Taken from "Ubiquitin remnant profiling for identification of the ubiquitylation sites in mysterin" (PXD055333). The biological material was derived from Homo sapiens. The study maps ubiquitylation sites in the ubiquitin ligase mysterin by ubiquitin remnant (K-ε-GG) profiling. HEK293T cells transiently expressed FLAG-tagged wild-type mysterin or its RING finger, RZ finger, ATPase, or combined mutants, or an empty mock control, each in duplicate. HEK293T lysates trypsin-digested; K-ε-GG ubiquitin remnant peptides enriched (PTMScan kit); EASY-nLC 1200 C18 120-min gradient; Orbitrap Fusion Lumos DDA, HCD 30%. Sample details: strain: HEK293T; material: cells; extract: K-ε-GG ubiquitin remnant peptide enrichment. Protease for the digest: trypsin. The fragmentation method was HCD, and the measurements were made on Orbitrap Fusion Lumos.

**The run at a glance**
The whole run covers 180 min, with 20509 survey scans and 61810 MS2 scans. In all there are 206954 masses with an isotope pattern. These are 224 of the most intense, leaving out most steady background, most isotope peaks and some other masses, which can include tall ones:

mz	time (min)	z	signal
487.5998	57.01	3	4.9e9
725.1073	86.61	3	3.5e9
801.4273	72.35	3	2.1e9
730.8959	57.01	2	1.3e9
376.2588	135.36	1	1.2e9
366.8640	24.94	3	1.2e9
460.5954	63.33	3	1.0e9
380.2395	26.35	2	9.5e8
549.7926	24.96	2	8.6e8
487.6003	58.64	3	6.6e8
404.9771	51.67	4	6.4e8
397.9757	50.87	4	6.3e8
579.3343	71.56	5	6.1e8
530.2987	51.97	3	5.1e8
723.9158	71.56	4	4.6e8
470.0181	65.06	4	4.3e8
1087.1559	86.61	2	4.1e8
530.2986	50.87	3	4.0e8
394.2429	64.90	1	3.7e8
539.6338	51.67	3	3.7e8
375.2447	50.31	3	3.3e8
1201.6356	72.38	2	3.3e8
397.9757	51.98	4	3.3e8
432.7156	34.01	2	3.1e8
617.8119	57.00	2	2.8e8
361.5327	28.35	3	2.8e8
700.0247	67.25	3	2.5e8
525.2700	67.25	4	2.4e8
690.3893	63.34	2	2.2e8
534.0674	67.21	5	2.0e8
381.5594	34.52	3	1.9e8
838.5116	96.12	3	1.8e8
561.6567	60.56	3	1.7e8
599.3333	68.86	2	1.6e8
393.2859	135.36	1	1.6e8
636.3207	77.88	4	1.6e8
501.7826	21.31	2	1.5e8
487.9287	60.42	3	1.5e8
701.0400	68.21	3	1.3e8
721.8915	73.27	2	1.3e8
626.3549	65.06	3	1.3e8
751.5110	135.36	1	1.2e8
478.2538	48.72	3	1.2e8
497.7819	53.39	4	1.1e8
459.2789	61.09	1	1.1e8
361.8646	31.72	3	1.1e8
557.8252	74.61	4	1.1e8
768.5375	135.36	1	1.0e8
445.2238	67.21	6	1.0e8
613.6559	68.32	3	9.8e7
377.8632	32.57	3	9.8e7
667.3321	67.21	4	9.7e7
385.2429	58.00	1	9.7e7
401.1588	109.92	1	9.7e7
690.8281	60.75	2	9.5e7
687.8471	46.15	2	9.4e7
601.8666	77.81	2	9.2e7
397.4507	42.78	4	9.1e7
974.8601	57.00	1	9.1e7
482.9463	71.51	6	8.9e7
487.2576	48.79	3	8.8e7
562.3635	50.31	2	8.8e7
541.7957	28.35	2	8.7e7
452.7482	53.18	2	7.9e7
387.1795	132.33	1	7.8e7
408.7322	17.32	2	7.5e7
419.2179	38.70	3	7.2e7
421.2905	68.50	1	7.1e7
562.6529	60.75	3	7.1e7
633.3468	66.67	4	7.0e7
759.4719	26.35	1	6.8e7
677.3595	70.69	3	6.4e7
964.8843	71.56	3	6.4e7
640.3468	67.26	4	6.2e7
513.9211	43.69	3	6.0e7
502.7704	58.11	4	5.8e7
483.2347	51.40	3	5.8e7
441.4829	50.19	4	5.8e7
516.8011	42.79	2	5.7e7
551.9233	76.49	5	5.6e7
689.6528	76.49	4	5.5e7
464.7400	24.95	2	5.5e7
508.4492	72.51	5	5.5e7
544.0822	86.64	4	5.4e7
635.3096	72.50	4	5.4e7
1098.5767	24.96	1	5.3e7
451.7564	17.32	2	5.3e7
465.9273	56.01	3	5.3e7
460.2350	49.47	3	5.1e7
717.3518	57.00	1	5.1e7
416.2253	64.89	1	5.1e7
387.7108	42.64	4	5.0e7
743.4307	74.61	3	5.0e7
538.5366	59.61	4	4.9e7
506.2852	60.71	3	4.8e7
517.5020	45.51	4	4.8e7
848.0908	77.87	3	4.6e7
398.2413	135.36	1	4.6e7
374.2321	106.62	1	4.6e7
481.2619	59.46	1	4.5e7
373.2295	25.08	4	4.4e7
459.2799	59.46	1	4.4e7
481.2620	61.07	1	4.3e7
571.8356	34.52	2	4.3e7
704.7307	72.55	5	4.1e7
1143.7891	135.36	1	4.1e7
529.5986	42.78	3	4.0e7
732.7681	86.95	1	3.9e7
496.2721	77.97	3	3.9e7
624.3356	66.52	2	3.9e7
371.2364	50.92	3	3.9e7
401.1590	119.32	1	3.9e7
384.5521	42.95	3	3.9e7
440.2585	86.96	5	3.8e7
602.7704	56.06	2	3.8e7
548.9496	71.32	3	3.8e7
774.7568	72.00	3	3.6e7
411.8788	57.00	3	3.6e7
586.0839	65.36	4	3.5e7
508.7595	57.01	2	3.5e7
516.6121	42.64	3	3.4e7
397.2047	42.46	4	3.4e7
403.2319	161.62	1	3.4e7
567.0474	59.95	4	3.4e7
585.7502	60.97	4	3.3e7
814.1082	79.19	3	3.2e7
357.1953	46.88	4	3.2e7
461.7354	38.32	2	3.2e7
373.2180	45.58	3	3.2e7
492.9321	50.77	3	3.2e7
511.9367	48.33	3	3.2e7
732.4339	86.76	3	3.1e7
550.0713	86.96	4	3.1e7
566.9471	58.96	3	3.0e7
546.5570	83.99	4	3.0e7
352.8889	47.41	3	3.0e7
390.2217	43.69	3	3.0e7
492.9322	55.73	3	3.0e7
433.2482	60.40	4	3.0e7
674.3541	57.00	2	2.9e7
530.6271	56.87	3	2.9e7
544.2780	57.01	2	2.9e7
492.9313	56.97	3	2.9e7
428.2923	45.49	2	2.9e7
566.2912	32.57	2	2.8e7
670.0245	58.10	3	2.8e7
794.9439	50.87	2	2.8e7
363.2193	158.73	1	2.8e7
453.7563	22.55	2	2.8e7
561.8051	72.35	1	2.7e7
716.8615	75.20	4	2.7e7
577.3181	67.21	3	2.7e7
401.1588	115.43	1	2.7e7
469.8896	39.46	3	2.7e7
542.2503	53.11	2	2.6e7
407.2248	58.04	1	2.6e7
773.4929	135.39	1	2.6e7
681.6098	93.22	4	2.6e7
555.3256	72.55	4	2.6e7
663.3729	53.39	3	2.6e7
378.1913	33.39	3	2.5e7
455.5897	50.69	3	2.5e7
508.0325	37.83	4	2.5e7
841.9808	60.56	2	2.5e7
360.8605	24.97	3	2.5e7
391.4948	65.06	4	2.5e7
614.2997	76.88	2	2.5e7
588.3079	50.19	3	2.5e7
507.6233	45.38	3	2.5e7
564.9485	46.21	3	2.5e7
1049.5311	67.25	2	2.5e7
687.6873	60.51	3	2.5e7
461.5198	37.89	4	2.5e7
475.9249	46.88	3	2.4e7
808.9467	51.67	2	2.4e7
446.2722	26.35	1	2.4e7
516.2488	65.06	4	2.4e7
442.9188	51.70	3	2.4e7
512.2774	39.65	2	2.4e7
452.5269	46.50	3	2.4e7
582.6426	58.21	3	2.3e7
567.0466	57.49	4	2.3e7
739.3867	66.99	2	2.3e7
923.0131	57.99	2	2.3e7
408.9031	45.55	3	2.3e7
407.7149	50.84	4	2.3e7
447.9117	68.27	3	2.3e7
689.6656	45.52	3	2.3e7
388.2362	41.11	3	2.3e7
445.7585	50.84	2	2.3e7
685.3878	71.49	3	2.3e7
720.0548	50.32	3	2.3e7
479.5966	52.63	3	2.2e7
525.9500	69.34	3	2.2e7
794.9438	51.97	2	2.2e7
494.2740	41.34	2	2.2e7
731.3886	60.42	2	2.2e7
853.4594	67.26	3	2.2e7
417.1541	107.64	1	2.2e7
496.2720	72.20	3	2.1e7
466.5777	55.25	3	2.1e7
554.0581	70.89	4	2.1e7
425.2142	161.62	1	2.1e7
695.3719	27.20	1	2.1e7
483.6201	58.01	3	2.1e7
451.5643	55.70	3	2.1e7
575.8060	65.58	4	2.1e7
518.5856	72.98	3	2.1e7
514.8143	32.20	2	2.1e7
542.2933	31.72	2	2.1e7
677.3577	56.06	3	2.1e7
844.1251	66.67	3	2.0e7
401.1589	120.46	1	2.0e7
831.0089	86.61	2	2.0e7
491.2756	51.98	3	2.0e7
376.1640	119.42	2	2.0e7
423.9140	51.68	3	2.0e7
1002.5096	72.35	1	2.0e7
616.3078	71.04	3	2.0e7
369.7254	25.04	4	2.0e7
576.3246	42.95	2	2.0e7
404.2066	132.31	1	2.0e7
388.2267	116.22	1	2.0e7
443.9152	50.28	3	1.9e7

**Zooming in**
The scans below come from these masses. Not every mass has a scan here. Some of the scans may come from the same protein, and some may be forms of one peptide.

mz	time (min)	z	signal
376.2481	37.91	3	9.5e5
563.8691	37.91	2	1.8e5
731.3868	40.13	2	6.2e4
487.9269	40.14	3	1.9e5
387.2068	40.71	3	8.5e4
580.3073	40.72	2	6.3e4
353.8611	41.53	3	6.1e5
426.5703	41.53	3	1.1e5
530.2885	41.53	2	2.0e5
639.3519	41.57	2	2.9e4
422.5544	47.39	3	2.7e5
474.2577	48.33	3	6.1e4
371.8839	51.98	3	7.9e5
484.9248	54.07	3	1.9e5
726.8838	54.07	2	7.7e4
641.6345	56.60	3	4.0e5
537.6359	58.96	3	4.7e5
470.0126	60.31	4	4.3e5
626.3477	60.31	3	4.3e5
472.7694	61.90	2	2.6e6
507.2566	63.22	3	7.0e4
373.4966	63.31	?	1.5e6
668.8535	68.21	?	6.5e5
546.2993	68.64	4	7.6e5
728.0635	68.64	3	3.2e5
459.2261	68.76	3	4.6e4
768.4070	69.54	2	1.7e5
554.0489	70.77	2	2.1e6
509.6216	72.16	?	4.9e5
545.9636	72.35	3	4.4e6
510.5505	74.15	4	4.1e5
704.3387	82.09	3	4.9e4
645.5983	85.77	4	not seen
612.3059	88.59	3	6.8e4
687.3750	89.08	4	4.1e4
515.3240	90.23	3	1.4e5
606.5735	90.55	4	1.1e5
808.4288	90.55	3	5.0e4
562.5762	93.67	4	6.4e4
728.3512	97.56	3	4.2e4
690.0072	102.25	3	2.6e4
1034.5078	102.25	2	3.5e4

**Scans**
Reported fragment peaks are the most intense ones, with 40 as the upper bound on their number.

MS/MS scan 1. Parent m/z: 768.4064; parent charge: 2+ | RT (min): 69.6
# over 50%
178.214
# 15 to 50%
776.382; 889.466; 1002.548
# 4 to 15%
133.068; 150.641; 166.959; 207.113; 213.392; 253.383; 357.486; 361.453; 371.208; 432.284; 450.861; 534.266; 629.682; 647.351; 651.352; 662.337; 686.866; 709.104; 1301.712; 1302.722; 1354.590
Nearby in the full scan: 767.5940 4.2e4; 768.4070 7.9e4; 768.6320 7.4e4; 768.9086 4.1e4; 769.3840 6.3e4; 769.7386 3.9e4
Identified fragments: 432.28 is y4; 662.34 is y6 +DD; 776.38 is y7 +N; 889.47 is y8 +L; 1002.55 is y9 +I; 1301.71 is y11 +GK[GG]; 651.35 is y11^2; 686.87 is y12^2 +A; 534.27 is b4; 647.35 is b5 +I; 207.11 is a2; 1302.72 is y11 iso1
Interpretation: YAGK[GG]ILNDDTALK, probability 0.99
From: UV excision repair protein RAD23 homolog B (RAD23B, P54727)

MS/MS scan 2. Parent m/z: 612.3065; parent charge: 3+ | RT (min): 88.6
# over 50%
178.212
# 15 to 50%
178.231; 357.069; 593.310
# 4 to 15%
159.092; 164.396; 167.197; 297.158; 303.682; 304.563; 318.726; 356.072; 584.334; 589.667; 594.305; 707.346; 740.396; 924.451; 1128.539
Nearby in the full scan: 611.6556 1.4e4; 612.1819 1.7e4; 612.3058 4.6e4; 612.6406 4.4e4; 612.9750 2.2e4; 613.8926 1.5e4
Identified fragments: 593.31 is y5; 297.16 is y5^2; 707.35 is y6 +N; 159.09 is immonium W
Interpretation: TWGLHLFSWNPSYAR, probability 0.60
From: Lactadherin (MFGE8, Q08431), if the peptide is right

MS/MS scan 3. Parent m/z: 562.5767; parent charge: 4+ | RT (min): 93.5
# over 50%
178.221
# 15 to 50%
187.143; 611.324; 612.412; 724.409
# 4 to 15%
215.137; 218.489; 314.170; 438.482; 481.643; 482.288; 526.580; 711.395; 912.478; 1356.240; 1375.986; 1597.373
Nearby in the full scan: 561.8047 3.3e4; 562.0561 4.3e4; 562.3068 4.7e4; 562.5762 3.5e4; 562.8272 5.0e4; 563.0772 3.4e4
Identified fragments: 482.29 is y4; 611.32 is y5 +E; 724.41 is y6 +L; 612.41 is b6; 314.17 is internal LEA
Interpretation: KALSVLK[GG]EQLEAVLEGHLR, probability 0.50; alternatively K[GG]ALSVLKEQLEAVLEGHLR, probability 0.05
The doubt is over which residue is modified.
From: Transmembrane protein 94 (TMEM94, Q12767), if the peptide is right

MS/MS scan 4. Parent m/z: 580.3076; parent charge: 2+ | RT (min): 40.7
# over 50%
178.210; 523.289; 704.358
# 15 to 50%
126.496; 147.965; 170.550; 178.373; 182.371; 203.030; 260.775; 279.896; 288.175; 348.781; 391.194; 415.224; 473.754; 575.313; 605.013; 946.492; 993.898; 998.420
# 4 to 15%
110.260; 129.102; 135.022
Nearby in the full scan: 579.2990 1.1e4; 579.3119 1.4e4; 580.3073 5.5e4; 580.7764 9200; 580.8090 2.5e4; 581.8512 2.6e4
Identified fragments: 391.19 is y3 +SER; 575.31 is y5 +AL; 704.36 is y6 +E; 946.49 is y7 +K[GG]; 473.75 is y7^2; 523.29 is y8^2 +V
Interpretation: GGVK[GG]EALSER, probability 0.99
From: Serine/threonine-protein kinase RIO3 (RIOK3, O14730)

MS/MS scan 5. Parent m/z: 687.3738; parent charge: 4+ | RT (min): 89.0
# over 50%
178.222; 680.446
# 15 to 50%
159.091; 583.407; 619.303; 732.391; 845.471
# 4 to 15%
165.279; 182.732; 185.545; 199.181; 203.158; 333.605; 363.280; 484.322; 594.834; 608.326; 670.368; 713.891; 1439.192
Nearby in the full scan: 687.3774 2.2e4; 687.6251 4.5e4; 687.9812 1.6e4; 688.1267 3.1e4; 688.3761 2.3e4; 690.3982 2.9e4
Identified fragments: 484.32 is y4; 680.45 is y6 +PV; 670.37 is b11^2; 713.89 is b12^2 +S; 199.18 is a2; 159.09 is immonium W
Interpretation: LLK[GG]SAHYIELGSYQYWPVLVPR, probability 0.60
From: Progestin and adipoQ receptor family member 3 (PAQR3, Q6TCH7), if the peptide is right

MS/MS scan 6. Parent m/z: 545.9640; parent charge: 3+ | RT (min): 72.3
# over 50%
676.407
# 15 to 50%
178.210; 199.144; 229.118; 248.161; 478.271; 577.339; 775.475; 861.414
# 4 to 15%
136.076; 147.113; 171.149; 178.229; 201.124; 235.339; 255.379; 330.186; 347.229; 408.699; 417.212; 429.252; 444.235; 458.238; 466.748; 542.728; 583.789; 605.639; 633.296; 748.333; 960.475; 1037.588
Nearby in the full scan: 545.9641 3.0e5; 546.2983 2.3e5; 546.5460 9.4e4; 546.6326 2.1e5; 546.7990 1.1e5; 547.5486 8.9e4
Identified fragments: 147.11 is y1 +K; 248.16 is y2 +T; 347.23 is y3 +V; 478.27 is y4 +M; 577.34 is y5 +V; 676.41 is y6 +V; 775.48 is y7 +V; 229.12 is b2 +ID; 861.41 is b6; 960.48 is b7 +V; 201.12 is a2; 171.15 is internal VV-28; 199.14 is internal VV; 330.19 is internal VVM; 429.25 is internal VVVM; 633.30 is internal EK[GG]NF
Interpretation: IDEK[GG]NFVVVMVTK, probability 0.99
From: UV excision repair protein RAD23 homolog B (RAD23B, P54727) (or a close relative)

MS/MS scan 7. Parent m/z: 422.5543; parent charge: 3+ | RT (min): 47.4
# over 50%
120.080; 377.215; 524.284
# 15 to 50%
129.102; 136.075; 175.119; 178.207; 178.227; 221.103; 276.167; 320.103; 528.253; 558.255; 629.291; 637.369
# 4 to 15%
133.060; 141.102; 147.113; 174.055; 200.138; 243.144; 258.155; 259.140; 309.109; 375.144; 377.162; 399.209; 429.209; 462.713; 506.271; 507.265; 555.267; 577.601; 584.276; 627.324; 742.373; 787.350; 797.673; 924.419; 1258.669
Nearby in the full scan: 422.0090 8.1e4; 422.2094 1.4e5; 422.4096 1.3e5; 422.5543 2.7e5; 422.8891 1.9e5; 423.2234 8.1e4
Identified fragments: 175.12 is y1 +R; 276.17 is y2 +T; 377.22 is y3 +T; 524.28 is y4 +F; 637.37 is y5 +L; 429.21 is b3 +K[GG]GE; 558.26 is b4 +E; 629.29 is b5 +A; 742.37 is b6 +L; 258.16 is y2-18; 259.14 is y2-17; 506.27 is y4-18; 120.08 is immonium F
Interpretation: K[GG]GEEALFTTR, probability 0.99
From: Translocation protein SEC62 (SEC62, Q99442)

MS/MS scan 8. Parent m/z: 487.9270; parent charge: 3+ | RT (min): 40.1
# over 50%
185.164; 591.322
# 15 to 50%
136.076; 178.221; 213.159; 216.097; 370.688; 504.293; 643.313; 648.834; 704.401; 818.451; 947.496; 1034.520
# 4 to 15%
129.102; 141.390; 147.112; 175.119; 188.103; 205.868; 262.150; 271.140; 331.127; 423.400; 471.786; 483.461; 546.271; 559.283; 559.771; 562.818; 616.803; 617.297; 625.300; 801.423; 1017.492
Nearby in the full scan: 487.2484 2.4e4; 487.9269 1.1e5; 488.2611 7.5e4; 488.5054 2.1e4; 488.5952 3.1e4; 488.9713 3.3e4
Identified fragments: 175.12 is y1 +R; 262.15 is y2 +S; 504.29 is y3 +K[GG]; 591.32 is y4 +S; 704.40 is y5 +L; 818.45 is y6 +N; 947.50 is y7 +E; 1034.52 is y8 +S; 625.30 is y10^2 +NT; 213.16 is b2 +LV; 801.42 is y6-17; 1017.49 is y8-17; 559.28 is y9-18^2; 559.77 is y9-17^2; 616.80 is y10-17^2; 185.16 is a2; 188.10 is internal NT-28; 216.10 is internal NT; 331.13 is internal SEN
Interpretation: LVNTSENLSK[GG]SR, probability 0.99
From: Vesicle transport through interaction with t-SNAREs homolog 1B (VTI1B, Q9UEU0)

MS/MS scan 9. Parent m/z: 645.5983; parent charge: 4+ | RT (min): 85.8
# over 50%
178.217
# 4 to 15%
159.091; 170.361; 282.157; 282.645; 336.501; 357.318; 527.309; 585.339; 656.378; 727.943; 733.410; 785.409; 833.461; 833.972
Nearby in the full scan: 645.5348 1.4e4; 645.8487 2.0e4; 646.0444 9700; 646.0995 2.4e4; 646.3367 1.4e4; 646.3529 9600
Identified fragments: 733.41 is y11^2; 833.46 is y13^2 +SI; 585.34 is b5; 656.38 is b6 +A; 785.41 is b7 +E
Interpretation: RSEVLAEESIVC[Carbamidomethyl]LQK[GG]ALNHLR, probability 0.90
From: Protein regulator of cytokinesis 1 (PRC1, O43663)

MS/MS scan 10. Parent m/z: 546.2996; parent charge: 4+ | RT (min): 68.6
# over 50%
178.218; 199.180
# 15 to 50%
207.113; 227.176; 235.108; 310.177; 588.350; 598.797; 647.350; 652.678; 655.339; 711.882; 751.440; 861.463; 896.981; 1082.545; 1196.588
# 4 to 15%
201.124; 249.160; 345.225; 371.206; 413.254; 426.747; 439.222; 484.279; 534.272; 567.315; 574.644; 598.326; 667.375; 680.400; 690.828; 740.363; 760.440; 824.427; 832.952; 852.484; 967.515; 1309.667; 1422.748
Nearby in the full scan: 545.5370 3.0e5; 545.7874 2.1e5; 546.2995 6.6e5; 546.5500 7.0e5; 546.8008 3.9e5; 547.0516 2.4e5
Identified fragments: 310.18 is y2 +YK; 439.22 is y3 +E; 567.32 is y4 +K; 680.40 is y5 +L; 751.44 is y6 +A; 852.48 is y7 +T; 426.75 is y7^2; 967.52 is y8 +D; 1082.55 is y9 +D; 1196.59 is y10 +N; 598.80 is y10^2; 1309.67 is y11 +L; 655.34 is y11^2; 1422.75 is y12 +I; 711.88 is y12^2; 832.95 is y13^2 +K[GG]; 861.46 is y14^2 +G; 574.64 is y14^3; 896.98 is y15^2 +A; 598.33 is y15^3; 652.68 is y16^3 +Y; 227.18 is b2 +LI; 760.44 is b6; 199.18 is a2; 207.11 is internal YA-28; 235.11 is internal YA; 371.21 is internal AGK[GG]; 413.25 is internal GK[GG]I; 534.27 is internal YAGK[GG]
Interpretation: LIYAGK[GG]ILNDDTALKEYK, probability 0.99
From: UV excision repair protein RAD23 homolog B (RAD23B, P54727)

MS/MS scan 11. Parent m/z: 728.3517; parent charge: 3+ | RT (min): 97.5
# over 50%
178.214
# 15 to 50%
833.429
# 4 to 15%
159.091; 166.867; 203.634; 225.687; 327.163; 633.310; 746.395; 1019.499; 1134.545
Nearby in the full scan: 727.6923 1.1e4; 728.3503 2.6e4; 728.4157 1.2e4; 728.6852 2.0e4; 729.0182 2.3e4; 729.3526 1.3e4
Identified fragments: 633.31 is y5; 746.40 is y6 +L; 833.43 is y7 +S; 1019.50 is y8 +W; 1134.55 is y9 +D; 159.09 is immonium W
Interpretation: QSK[GG]MAEFLDWSLC[Carbamidomethyl]NLAR, probability 0.90
From: Tubulin-specific chaperone D (TBCD, Q9BTW9)

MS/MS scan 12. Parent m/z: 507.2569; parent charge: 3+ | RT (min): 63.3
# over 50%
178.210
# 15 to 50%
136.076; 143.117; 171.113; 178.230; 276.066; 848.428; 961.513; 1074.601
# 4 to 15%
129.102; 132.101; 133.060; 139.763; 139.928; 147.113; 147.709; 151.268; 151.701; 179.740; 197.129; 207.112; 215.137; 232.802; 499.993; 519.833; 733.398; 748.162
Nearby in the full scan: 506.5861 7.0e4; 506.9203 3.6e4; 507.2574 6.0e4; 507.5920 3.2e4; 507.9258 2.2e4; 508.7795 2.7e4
Identified fragments: 147.11 is y1 +K; 733.40 is y5; 848.43 is y6 +D; 961.51 is y7 +L; 1074.60 is y8 +L; 171.11 is b2 +AV; 129.10 is y1-18; 143.12 is a2
Interpretation: AVDC[Carbamidomethyl]LLDSK[GG]WAK, probability 0.98
From: Translocation protein SEC62 (SEC62, Q99442)

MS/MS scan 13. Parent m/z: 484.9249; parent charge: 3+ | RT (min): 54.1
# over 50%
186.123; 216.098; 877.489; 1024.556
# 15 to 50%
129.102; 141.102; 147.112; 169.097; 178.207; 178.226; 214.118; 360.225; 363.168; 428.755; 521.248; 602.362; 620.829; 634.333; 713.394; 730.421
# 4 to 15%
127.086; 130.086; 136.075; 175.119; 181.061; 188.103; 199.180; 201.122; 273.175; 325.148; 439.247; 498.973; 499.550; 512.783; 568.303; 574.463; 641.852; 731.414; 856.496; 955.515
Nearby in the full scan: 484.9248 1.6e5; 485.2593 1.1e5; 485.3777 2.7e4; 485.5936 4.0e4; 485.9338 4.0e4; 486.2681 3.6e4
Identified fragments: 147.11 is y1 +K; 360.23 is y4 +GGV; 602.36 is y5 +K[GG]; 730.42 is y6 +Q; 877.49 is y7 +F; 439.25 is y7^2; 1024.56 is y8 +F; 512.78 is y8^2; 214.12 is b2 +NV; 129.10 is y1-18; 130.09 is y1-17; 713.39 is y6-17; 568.30 is y9-17^2; 186.12 is a2; 188.10 is internal SQ-28; 216.10 is internal SQ; 363.17 is internal SQF
Interpretation: NVSQFFQK[GG]GGVK, probability 0.99
From: Serine/threonine-protein kinase RIO3 (RIOK3, O14730)

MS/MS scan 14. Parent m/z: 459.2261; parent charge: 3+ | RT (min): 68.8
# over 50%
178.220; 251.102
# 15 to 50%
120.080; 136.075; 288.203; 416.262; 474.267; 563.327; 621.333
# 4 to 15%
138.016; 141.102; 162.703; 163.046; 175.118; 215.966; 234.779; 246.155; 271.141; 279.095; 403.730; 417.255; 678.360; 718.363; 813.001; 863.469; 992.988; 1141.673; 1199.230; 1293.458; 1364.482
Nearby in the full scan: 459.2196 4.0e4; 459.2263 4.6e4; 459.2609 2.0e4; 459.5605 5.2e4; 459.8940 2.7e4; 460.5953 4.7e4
Identified fragments: 175.12 is y1 +R; 288.20 is y2 +I; 474.27 is y4 +GE; 621.33 is y5 +F; 863.47 is y6 +K[GG]; 279.10 is b2 +DY; 251.10 is a2; 120.08 is immonium F; 136.08 is immonium Y
Interpretation: DYFSK[GG]FGEIR, probability 0.99
From: RNA-binding protein Musashi homolog 2 (MSI2, Q96DH6)

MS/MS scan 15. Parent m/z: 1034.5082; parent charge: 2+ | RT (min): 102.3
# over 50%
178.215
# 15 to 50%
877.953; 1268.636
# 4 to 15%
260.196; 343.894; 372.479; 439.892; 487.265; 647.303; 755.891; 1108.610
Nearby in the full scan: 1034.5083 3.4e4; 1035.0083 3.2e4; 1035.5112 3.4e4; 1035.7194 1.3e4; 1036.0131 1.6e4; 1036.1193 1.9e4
Identified fragments: 260.20 is y2 +LK; 1108.61 is y9; 1268.64 is y10 +C[Carbamidomethyl]; 755.89 is y11^2 +K[GG]; 877.95 is y13^2 +PF; 487.27 is internal PFK[GG]
Interpretation: [Gln->pyro-Glu]-QAMPFK[GG]C[Carbamidomethyl]MQLTDFILK, probability 0.90
From: Large ribosomal subunit protein eL14 (RPL14, P50914)

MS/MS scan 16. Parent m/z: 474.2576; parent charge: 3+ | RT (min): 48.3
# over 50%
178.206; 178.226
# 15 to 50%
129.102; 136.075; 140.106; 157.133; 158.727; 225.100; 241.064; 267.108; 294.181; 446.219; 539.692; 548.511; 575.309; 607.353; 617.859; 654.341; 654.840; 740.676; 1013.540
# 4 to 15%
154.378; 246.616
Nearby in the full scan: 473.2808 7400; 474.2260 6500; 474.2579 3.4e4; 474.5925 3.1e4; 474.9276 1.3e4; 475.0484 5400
Identified fragments: 294.18 is y2 +FK; 607.35 is y4 +K[GG]A; 575.31 is y8^2; 654.34 is y10^2 +AS; 129.10 is y1-18; 157.13 is a2; 136.08 is immonium Y; 654.84 is y10^2 iso1
Interpretation: LASHEYLK[GG]AFK, probability 0.90
From: Lactadherin (MFGE8, Q08431)

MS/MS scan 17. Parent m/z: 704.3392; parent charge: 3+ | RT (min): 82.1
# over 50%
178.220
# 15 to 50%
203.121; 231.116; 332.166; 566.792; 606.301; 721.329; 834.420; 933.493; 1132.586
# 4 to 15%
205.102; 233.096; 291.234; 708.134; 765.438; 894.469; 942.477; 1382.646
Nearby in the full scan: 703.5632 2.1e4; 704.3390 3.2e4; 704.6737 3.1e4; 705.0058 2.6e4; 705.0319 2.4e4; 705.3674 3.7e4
Identified fragments: 606.30 is y4; 721.33 is y5 +D; 834.42 is y6 +I; 933.49 is y7 +V; 231.12 is b2 +MV; 332.17 is b3 +T; 203.12 is a2; 205.10 is internal TM-28; 233.10 is internal TM
Interpretation: MVTMVEIDQMVIDGC[Carbamidomethyl]K[GG]K, probability 0.85
From: Spermine synthase (SMS, P52788)

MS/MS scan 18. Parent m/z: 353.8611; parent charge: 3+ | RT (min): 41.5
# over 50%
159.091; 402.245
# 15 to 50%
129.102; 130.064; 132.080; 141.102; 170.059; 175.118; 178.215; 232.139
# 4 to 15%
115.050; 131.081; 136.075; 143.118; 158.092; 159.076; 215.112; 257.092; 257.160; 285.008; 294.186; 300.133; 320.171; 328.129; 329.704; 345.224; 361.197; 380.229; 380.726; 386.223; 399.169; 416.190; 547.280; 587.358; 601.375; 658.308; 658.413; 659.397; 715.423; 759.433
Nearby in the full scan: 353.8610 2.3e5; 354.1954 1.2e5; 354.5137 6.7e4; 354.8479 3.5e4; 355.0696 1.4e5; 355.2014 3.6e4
Identified fragments: 175.12 is y1 +R; 232.14 is y2 +G; 345.22 is y3 +I; 402.25 is y4 +G; 715.42 is y6 +AK[GG]; 416.19 is b4; 158.09 is y1-17; 215.11 is y2-17; 131.08 is internal SA-28; 159.08 is internal SA; 159.09 is immonium W
Interpretation: WSAAK[GG]GIGR, probability 0.99
From: Tubulin-specific chaperone D (TBCD, Q9BTW9)

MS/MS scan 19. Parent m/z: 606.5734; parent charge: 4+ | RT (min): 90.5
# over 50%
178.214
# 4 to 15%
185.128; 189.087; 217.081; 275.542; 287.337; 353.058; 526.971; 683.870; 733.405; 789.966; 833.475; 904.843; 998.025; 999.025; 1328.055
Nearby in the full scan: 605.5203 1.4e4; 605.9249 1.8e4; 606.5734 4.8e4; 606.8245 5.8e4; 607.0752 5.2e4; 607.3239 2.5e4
Identified fragments: 683.87 is y10^2; 733.41 is y11^2 +V; 526.97 is y12^3 +I; 998.03 is y16^2; 217.08 is b2 +SE; 189.09 is a2
Interpretation: SEVLAEESIVC[Carbamidomethyl]LQK[GG]ALNHLR, probability 0.90
From: Protein regulator of cytokinesis 1 (PRC1, O43663)

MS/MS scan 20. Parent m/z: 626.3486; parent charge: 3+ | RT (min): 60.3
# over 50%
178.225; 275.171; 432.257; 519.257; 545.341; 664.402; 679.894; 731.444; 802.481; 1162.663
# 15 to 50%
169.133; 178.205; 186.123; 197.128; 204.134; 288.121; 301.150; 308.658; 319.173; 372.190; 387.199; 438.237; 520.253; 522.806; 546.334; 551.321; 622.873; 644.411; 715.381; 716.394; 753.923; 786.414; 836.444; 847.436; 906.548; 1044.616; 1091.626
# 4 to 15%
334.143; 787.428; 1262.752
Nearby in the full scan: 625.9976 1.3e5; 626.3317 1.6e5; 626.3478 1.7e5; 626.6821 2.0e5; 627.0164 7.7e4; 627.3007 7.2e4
Identified fragments: 204.13 is y2 +GK; 275.17 is y3 +A; 438.24 is y4 +Y; 551.32 is y5 +I; 664.40 is y6 +L; 906.55 is y7 +K[GG]; 1091.63 is y9 +GQ; 1162.66 is y10 +A; 679.89 is y12^2 +PV; 186.12 is b2 +GK; 301.15 is b3 +D; 372.19 is b4 +A; 519.26 is b5 +F; 308.66 is b6^2 +P; 715.38 is b7 +V; 786.41 is b8 +A; 169.13 is internal PV-28; 197.13 is internal PV
Interpretation: GKDAFPVAGQK[GG]LIYAGK, probability 0.99
From: UV excision repair protein RAD23 homolog B (RAD23B, P54727)

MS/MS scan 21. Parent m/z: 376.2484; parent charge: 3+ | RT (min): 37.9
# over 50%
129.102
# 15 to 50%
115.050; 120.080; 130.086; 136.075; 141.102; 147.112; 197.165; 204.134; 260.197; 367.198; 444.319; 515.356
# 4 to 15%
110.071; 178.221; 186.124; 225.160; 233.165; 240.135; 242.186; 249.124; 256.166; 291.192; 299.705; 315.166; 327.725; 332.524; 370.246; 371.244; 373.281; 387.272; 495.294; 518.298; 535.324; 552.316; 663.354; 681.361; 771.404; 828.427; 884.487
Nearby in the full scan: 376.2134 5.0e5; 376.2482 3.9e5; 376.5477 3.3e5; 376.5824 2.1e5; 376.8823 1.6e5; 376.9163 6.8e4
Identified fragments: 147.11 is y1 +K; 260.20 is y2 +L; 373.28 is y3 +L; 444.32 is y4 +A; 515.36 is y5 +A; 242.19 is b2 +KL; 370.25 is b3 +Q; 129.10 is y1-18; 130.09 is y1-17; 225.16 is b2-17; 256.17 is internal AAL
Interpretation: KLQK[GG]AALLK, probability 0.98
From: Large ribosomal subunit protein eL14 (RPL14, P50914)

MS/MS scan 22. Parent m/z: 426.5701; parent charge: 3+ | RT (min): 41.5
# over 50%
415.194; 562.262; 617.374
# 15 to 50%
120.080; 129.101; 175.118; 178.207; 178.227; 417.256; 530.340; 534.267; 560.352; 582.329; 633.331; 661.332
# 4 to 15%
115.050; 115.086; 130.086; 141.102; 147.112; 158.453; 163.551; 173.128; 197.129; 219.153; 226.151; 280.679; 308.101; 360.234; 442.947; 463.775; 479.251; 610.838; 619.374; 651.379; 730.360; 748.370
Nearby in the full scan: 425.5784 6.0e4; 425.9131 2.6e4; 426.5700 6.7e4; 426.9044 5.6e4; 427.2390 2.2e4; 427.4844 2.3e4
Identified fragments: 175.12 is y1 +R; 417.26 is y2 +K[GG]; 530.34 is y3 +I; 617.37 is y4 +S; 415.19 is b3 +REE; 562.26 is b4 +F; 661.33 is b5 +V; 748.37 is b6 +S; 730.36 is b6-18; 534.27 is a4; 633.33 is a5; 120.08 is immonium F
Interpretation: REEFVSIK[GG]R, probability 0.99
From: Protein regulator of cytokinesis 1 (PRC1, O43663)

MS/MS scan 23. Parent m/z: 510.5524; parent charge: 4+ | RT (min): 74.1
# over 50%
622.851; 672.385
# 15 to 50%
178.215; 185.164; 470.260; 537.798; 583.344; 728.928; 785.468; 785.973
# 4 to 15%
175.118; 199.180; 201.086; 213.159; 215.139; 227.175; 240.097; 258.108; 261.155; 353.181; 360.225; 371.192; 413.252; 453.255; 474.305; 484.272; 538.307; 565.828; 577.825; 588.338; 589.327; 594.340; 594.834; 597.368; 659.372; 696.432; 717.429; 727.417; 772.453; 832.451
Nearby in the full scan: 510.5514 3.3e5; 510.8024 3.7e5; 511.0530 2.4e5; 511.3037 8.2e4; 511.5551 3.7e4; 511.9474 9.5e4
Identified fragments: 175.12 is y1 +R; 474.31 is y4 +TVV; 589.33 is y5 +D; 717.43 is y6 +K; 832.45 is y7 +D; 537.80 is y8^2 +K[GG]; 594.34 is y9^2 +L; 622.85 is y10^2 +G; 672.39 is y11^2 +V; 728.93 is y12^2 +L; 785.47 is y13^2 +L; 213.16 is b2 +VI; 470.26 is b4 +EQ; 583.34 is b5 +L; 696.43 is b6 +L; 185.16 is a2; 199.18 is internal LL-28; 227.18 is internal LL; 240.10 is internal EQ-18; 258.11 is internal EQ; 353.18 is internal IEQ-18; 371.19 is internal IEQ; 413.25 is internal GLK[GG]; 785.97 is y13^2 iso1
Interpretation: VIEQLLVGLK[GG]DKDTVVR, probability 0.99
From: Tubulin-specific chaperone D (TBCD, Q9BTW9)

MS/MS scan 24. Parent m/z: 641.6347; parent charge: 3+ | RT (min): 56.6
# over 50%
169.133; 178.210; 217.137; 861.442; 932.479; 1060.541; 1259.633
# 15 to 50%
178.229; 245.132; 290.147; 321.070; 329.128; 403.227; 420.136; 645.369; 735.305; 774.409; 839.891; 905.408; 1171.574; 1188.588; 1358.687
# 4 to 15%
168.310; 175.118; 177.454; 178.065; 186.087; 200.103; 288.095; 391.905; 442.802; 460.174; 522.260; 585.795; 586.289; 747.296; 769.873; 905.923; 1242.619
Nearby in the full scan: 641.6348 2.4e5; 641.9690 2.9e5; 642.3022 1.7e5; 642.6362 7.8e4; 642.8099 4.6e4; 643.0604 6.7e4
Identified fragments: 175.12 is y1 +R; 290.15 is y2 +D; 403.23 is y3 +I; 645.37 is y4 +K[GG]; 774.41 is y5 +E; 861.44 is y6 +S; 932.48 is y7 +A; 1060.54 is y8 +Q; 1188.59 is y9 +Q; 1259.63 is y10 +A; 1358.69 is y11 +V; 839.89 is y13^2 +C[Carbamidomethyl]C[Carbamidomethyl]; 905.41 is y14^2 +M; 245.13 is b2 +IM; 735.31 is b6; 522.26 is y8-17^2; 1171.57 is y9-17; 585.80 is y9-18^2; 586.29 is y9-17^2; 1242.62 is y10-17; 217.14 is a2; 200.10 is internal AQ; 321.07 is internal C[Carbamidomethyl]C[Carbamidomethyl]; 420.14 is internal C[Carbamidomethyl]C[Carbamidomethyl]V
Interpretation: IMC[Carbamidomethyl]C[Carbamidomethyl]VAQQASEK[GG]IDR, probability 0.99
From: Tubulin-specific chaperone D (TBCD, Q9BTW9)

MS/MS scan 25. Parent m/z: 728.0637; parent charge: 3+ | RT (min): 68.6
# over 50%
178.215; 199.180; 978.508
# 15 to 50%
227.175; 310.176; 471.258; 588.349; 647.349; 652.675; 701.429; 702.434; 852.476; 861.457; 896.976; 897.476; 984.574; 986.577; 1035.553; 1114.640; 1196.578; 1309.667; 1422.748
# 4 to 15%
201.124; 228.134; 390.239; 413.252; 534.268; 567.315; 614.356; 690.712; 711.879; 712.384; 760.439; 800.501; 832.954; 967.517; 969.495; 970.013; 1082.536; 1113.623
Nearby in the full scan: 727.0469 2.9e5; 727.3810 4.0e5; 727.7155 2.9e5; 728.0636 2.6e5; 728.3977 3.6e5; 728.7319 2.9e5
The same neutral mass as scan 10, at another charge and at about the same time. Recurring here: scan 10's y10, y11, y12, y12^2, y13^2, y14^2, y15^2 and y16^3.
Identified fragments: 310.18 is y2 +YK; 567.32 is y4 +KE; 852.48 is y7 +TAL; 967.52 is y8 +D; 1082.54 is y9 +D; 1196.58 is y10 +N; 1309.67 is y11 +L; 1422.75 is y12 +I; 711.88 is y12^2; 832.95 is y13^2 +K[GG]; 861.46 is y14^2 +G; 896.98 is y15^2 +A; 978.51 is y16^2 +Y; 652.68 is y16^3; 227.18 is b2 +LI; 390.24 is b3 +Y; 760.44 is b6 +AGK[GG]; 969.50 is y16-18^2; 199.18 is a2; 228.13 is internal LN; 413.25 is internal GK[GG]I; 534.27 is internal YAGK[GG]; 712.38 is y12^2 iso1; 897.48 is y15^2 iso1
Interpretation: LIYAGK[GG]ILNDDTALKEYK, probability 0.99
From: UV excision repair protein RAD23 homolog B (RAD23B, P54727)

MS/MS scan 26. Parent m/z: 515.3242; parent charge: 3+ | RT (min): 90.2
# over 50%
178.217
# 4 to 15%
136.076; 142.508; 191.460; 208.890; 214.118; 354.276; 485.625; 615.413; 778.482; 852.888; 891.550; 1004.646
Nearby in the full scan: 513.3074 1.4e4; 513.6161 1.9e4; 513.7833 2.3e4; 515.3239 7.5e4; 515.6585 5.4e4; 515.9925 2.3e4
Identified fragments: 615.41 is y5; 778.48 is y6 +Y; 891.55 is y7 +I; 1004.65 is y8 +L; 214.12 is b2 +VN; 136.08 is immonium Y
Interpretation: VNVNLLIYLLNKK, probability 0.90
From: Ras GTPase-activating-like protein IQGAP2 (IQGAP2, Q13576)

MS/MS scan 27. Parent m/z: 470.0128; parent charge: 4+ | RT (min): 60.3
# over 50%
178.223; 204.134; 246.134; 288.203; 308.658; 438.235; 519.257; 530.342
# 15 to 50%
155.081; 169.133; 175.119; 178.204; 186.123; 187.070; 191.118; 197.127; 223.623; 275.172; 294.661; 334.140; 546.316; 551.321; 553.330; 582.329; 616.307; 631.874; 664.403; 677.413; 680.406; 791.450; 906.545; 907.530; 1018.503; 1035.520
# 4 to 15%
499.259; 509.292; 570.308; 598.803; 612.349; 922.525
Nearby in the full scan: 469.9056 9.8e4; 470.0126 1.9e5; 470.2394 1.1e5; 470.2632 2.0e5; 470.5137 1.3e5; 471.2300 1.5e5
The same neutral mass as scan 20, at another charge and at about the same time. The peaks in common include scan 20's b5, b6^2, y2, y3, y4, y5, y6 and y7.
Identified fragments: 204.13 is y2 +GK; 275.17 is y3 +A; 438.24 is y4 +Y; 551.32 is y5 +I; 664.40 is y6 +L; 906.55 is y7 +K[GG]; 546.32 is y9^2 +GQ; 186.12 is b2 +GK; 519.26 is b5 +DAF; 616.31 is b6 +P; 308.66 is b6^2; 509.29 is y8-17^2; 598.80 is b11-17^2; 334.14 is internal DAF; 499.26 is internal AGQK[GG]
Interpretation: GKDAFPVAGQK[GG]LIYAGK, probability 0.99
From: UV excision repair protein RAD23 homolog B (RAD23B, P54727)

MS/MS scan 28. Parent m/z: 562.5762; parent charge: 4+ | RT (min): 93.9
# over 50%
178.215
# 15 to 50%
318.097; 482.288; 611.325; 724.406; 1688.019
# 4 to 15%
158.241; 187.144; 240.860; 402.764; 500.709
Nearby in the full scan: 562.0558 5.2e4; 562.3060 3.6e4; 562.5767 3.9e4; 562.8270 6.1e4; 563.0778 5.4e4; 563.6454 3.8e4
Identified fragments: 482.29 is y4; 611.33 is y5 +E; 724.41 is y6 +L
Interpretation: K[GG]ALSVLKEQLEAVLEGHLR, probability 0.30; alternatively KALSVLK[GG]EQLEAVLEGHLR, probability 0.30
The doubt is over which residue is modified.
From: Transmembrane protein 94 (TMEM94, Q12767), if the peptide is right

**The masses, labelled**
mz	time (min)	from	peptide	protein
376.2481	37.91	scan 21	KLQK[GG]AALLK	RPL14
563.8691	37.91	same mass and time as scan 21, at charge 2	KLQK[GG]AALLK	RPL14
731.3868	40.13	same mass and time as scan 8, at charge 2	LVNTSENLSK[GG]SR	VTI1B
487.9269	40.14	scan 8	LVNTSENLSK[GG]SR	VTI1B
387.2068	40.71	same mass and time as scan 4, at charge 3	GGVK[GG]EALSER	RIOK3
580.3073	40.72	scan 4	GGVK[GG]EALSER	RIOK3
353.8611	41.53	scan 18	WSAAK[GG]GIGR	TBCD
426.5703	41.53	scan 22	REEFVSIK[GG]R	PRC1
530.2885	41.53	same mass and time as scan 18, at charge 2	WSAAK[GG]GIGR	TBCD
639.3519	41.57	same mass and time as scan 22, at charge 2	REEFVSIK[GG]R	PRC1
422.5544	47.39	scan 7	K[GG]GEEALFTTR	SEC62
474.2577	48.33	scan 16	LASHEYLK[GG]AFK	MFGE8
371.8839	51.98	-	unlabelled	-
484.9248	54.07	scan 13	NVSQFFQK[GG]GGVK	RIOK3
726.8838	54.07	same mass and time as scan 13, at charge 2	NVSQFFQK[GG]GGVK	RIOK3
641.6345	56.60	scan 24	IMC[Carbamidomethyl]C[Carbamidomethyl]VAQQASEK[GG]IDR	TBCD
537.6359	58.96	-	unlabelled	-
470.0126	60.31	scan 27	GKDAFPVAGQK[GG]LIYAGK	RAD23B
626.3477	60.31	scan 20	GKDAFPVAGQK[GG]LIYAGK	RAD23B
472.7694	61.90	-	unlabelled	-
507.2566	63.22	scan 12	AVDC[Carbamidomethyl]LLDSK[GG]WAK	SEC62
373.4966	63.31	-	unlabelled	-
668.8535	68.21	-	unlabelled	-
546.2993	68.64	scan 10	LIYAGK[GG]ILNDDTALKEYK	RAD23B
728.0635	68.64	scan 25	LIYAGK[GG]ILNDDTALKEYK	RAD23B
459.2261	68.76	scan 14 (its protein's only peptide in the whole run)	DYFSK[GG]FGEIR	MSI2 (rests on one peptide)
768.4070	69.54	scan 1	YAGK[GG]ILNDDTALK	RAD23B
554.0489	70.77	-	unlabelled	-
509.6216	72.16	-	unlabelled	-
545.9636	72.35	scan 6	IDEK[GG]NFVVVMVTK	RAD23B (or a close relative)
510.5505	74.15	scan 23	VIEQLLVGLK[GG]DKDTVVR	TBCD
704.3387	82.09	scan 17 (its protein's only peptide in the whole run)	MVTMVEIDQMVIDGC[Carbamidomethyl]K[GG]K	SMS (rests on one peptide)
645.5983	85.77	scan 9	RSEVLAEESIVC[Carbamidomethyl]LQK[GG]ALNHLR	PRC1
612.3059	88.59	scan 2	TWGLHLFSWNPSYAR (uncertain)	MFGE8, if the peptide is right
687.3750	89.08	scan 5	LLK[GG]SAHYIELGSYQYWPVLVPR (uncertain)	PAQR3, if the peptide is right
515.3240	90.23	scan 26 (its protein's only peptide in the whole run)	VNVNLLIYLLNKK	IQGAP2 (rests on one peptide)
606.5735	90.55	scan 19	SEVLAEESIVC[Carbamidomethyl]LQK[GG]ALNHLR	PRC1
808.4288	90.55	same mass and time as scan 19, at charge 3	SEVLAEESIVC[Carbamidomethyl]LQK[GG]ALNHLR	PRC1
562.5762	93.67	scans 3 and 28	KALSVLK[GG]EQLEAVLEGHLR (uncertain)	TMEM94, if the peptide is right
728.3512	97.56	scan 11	QSK[GG]MAEFLDWSLC[Carbamidomethyl]NLAR	TBCD
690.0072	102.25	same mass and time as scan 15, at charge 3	[Gln->pyro-Glu]-QAMPFK[GG]C[Carbamidomethyl]MQLTDFILK	RPL14
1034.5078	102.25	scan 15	[Gln->pyro-Glu]-QAMPFK[GG]C[Carbamidomethyl]MQLTDFILK	RPL14

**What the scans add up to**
- Scans 1, 6, 10, 20, 25 and 27: 4 peptides of UV excision repair protein RAD23 homolog B (RAD23B, P54727). These scans cover residues 35-76 of its 409 residues. 1 of the peptides could also come from a close relative.
- Scans 4 and 13: 2 peptides of Serine/threonine-protein kinase RIO3 (RIOK3, O14730). These scans cover residues 445-462 of its 519 residues.
- Scans 7 and 12: 2 peptides of Translocation protein SEC62 (SEC62, Q99442). These scans cover residues 52-63 and 66-75 of its 399 residues.
- Scans 9, 19 and 22: 3 peptides of Protein regulator of cytokinesis 1 (PRC1, O43663). These scans cover residues 3-23 and 171-179 of its 620 residues.
- Scans 11, 18, 23 and 24: 4 peptides of Tubulin-specific chaperone D (TBCD, Q9BTW9). These scans cover residues 222-238, 361-386 and 902-916 of its 1192 residues.
- Scans 15 and 21: 2 peptides of Large ribosomal subunit protein eL14 (RPL14, P50914). These scans cover residues 48-63 and 129-137 of its 215 residues.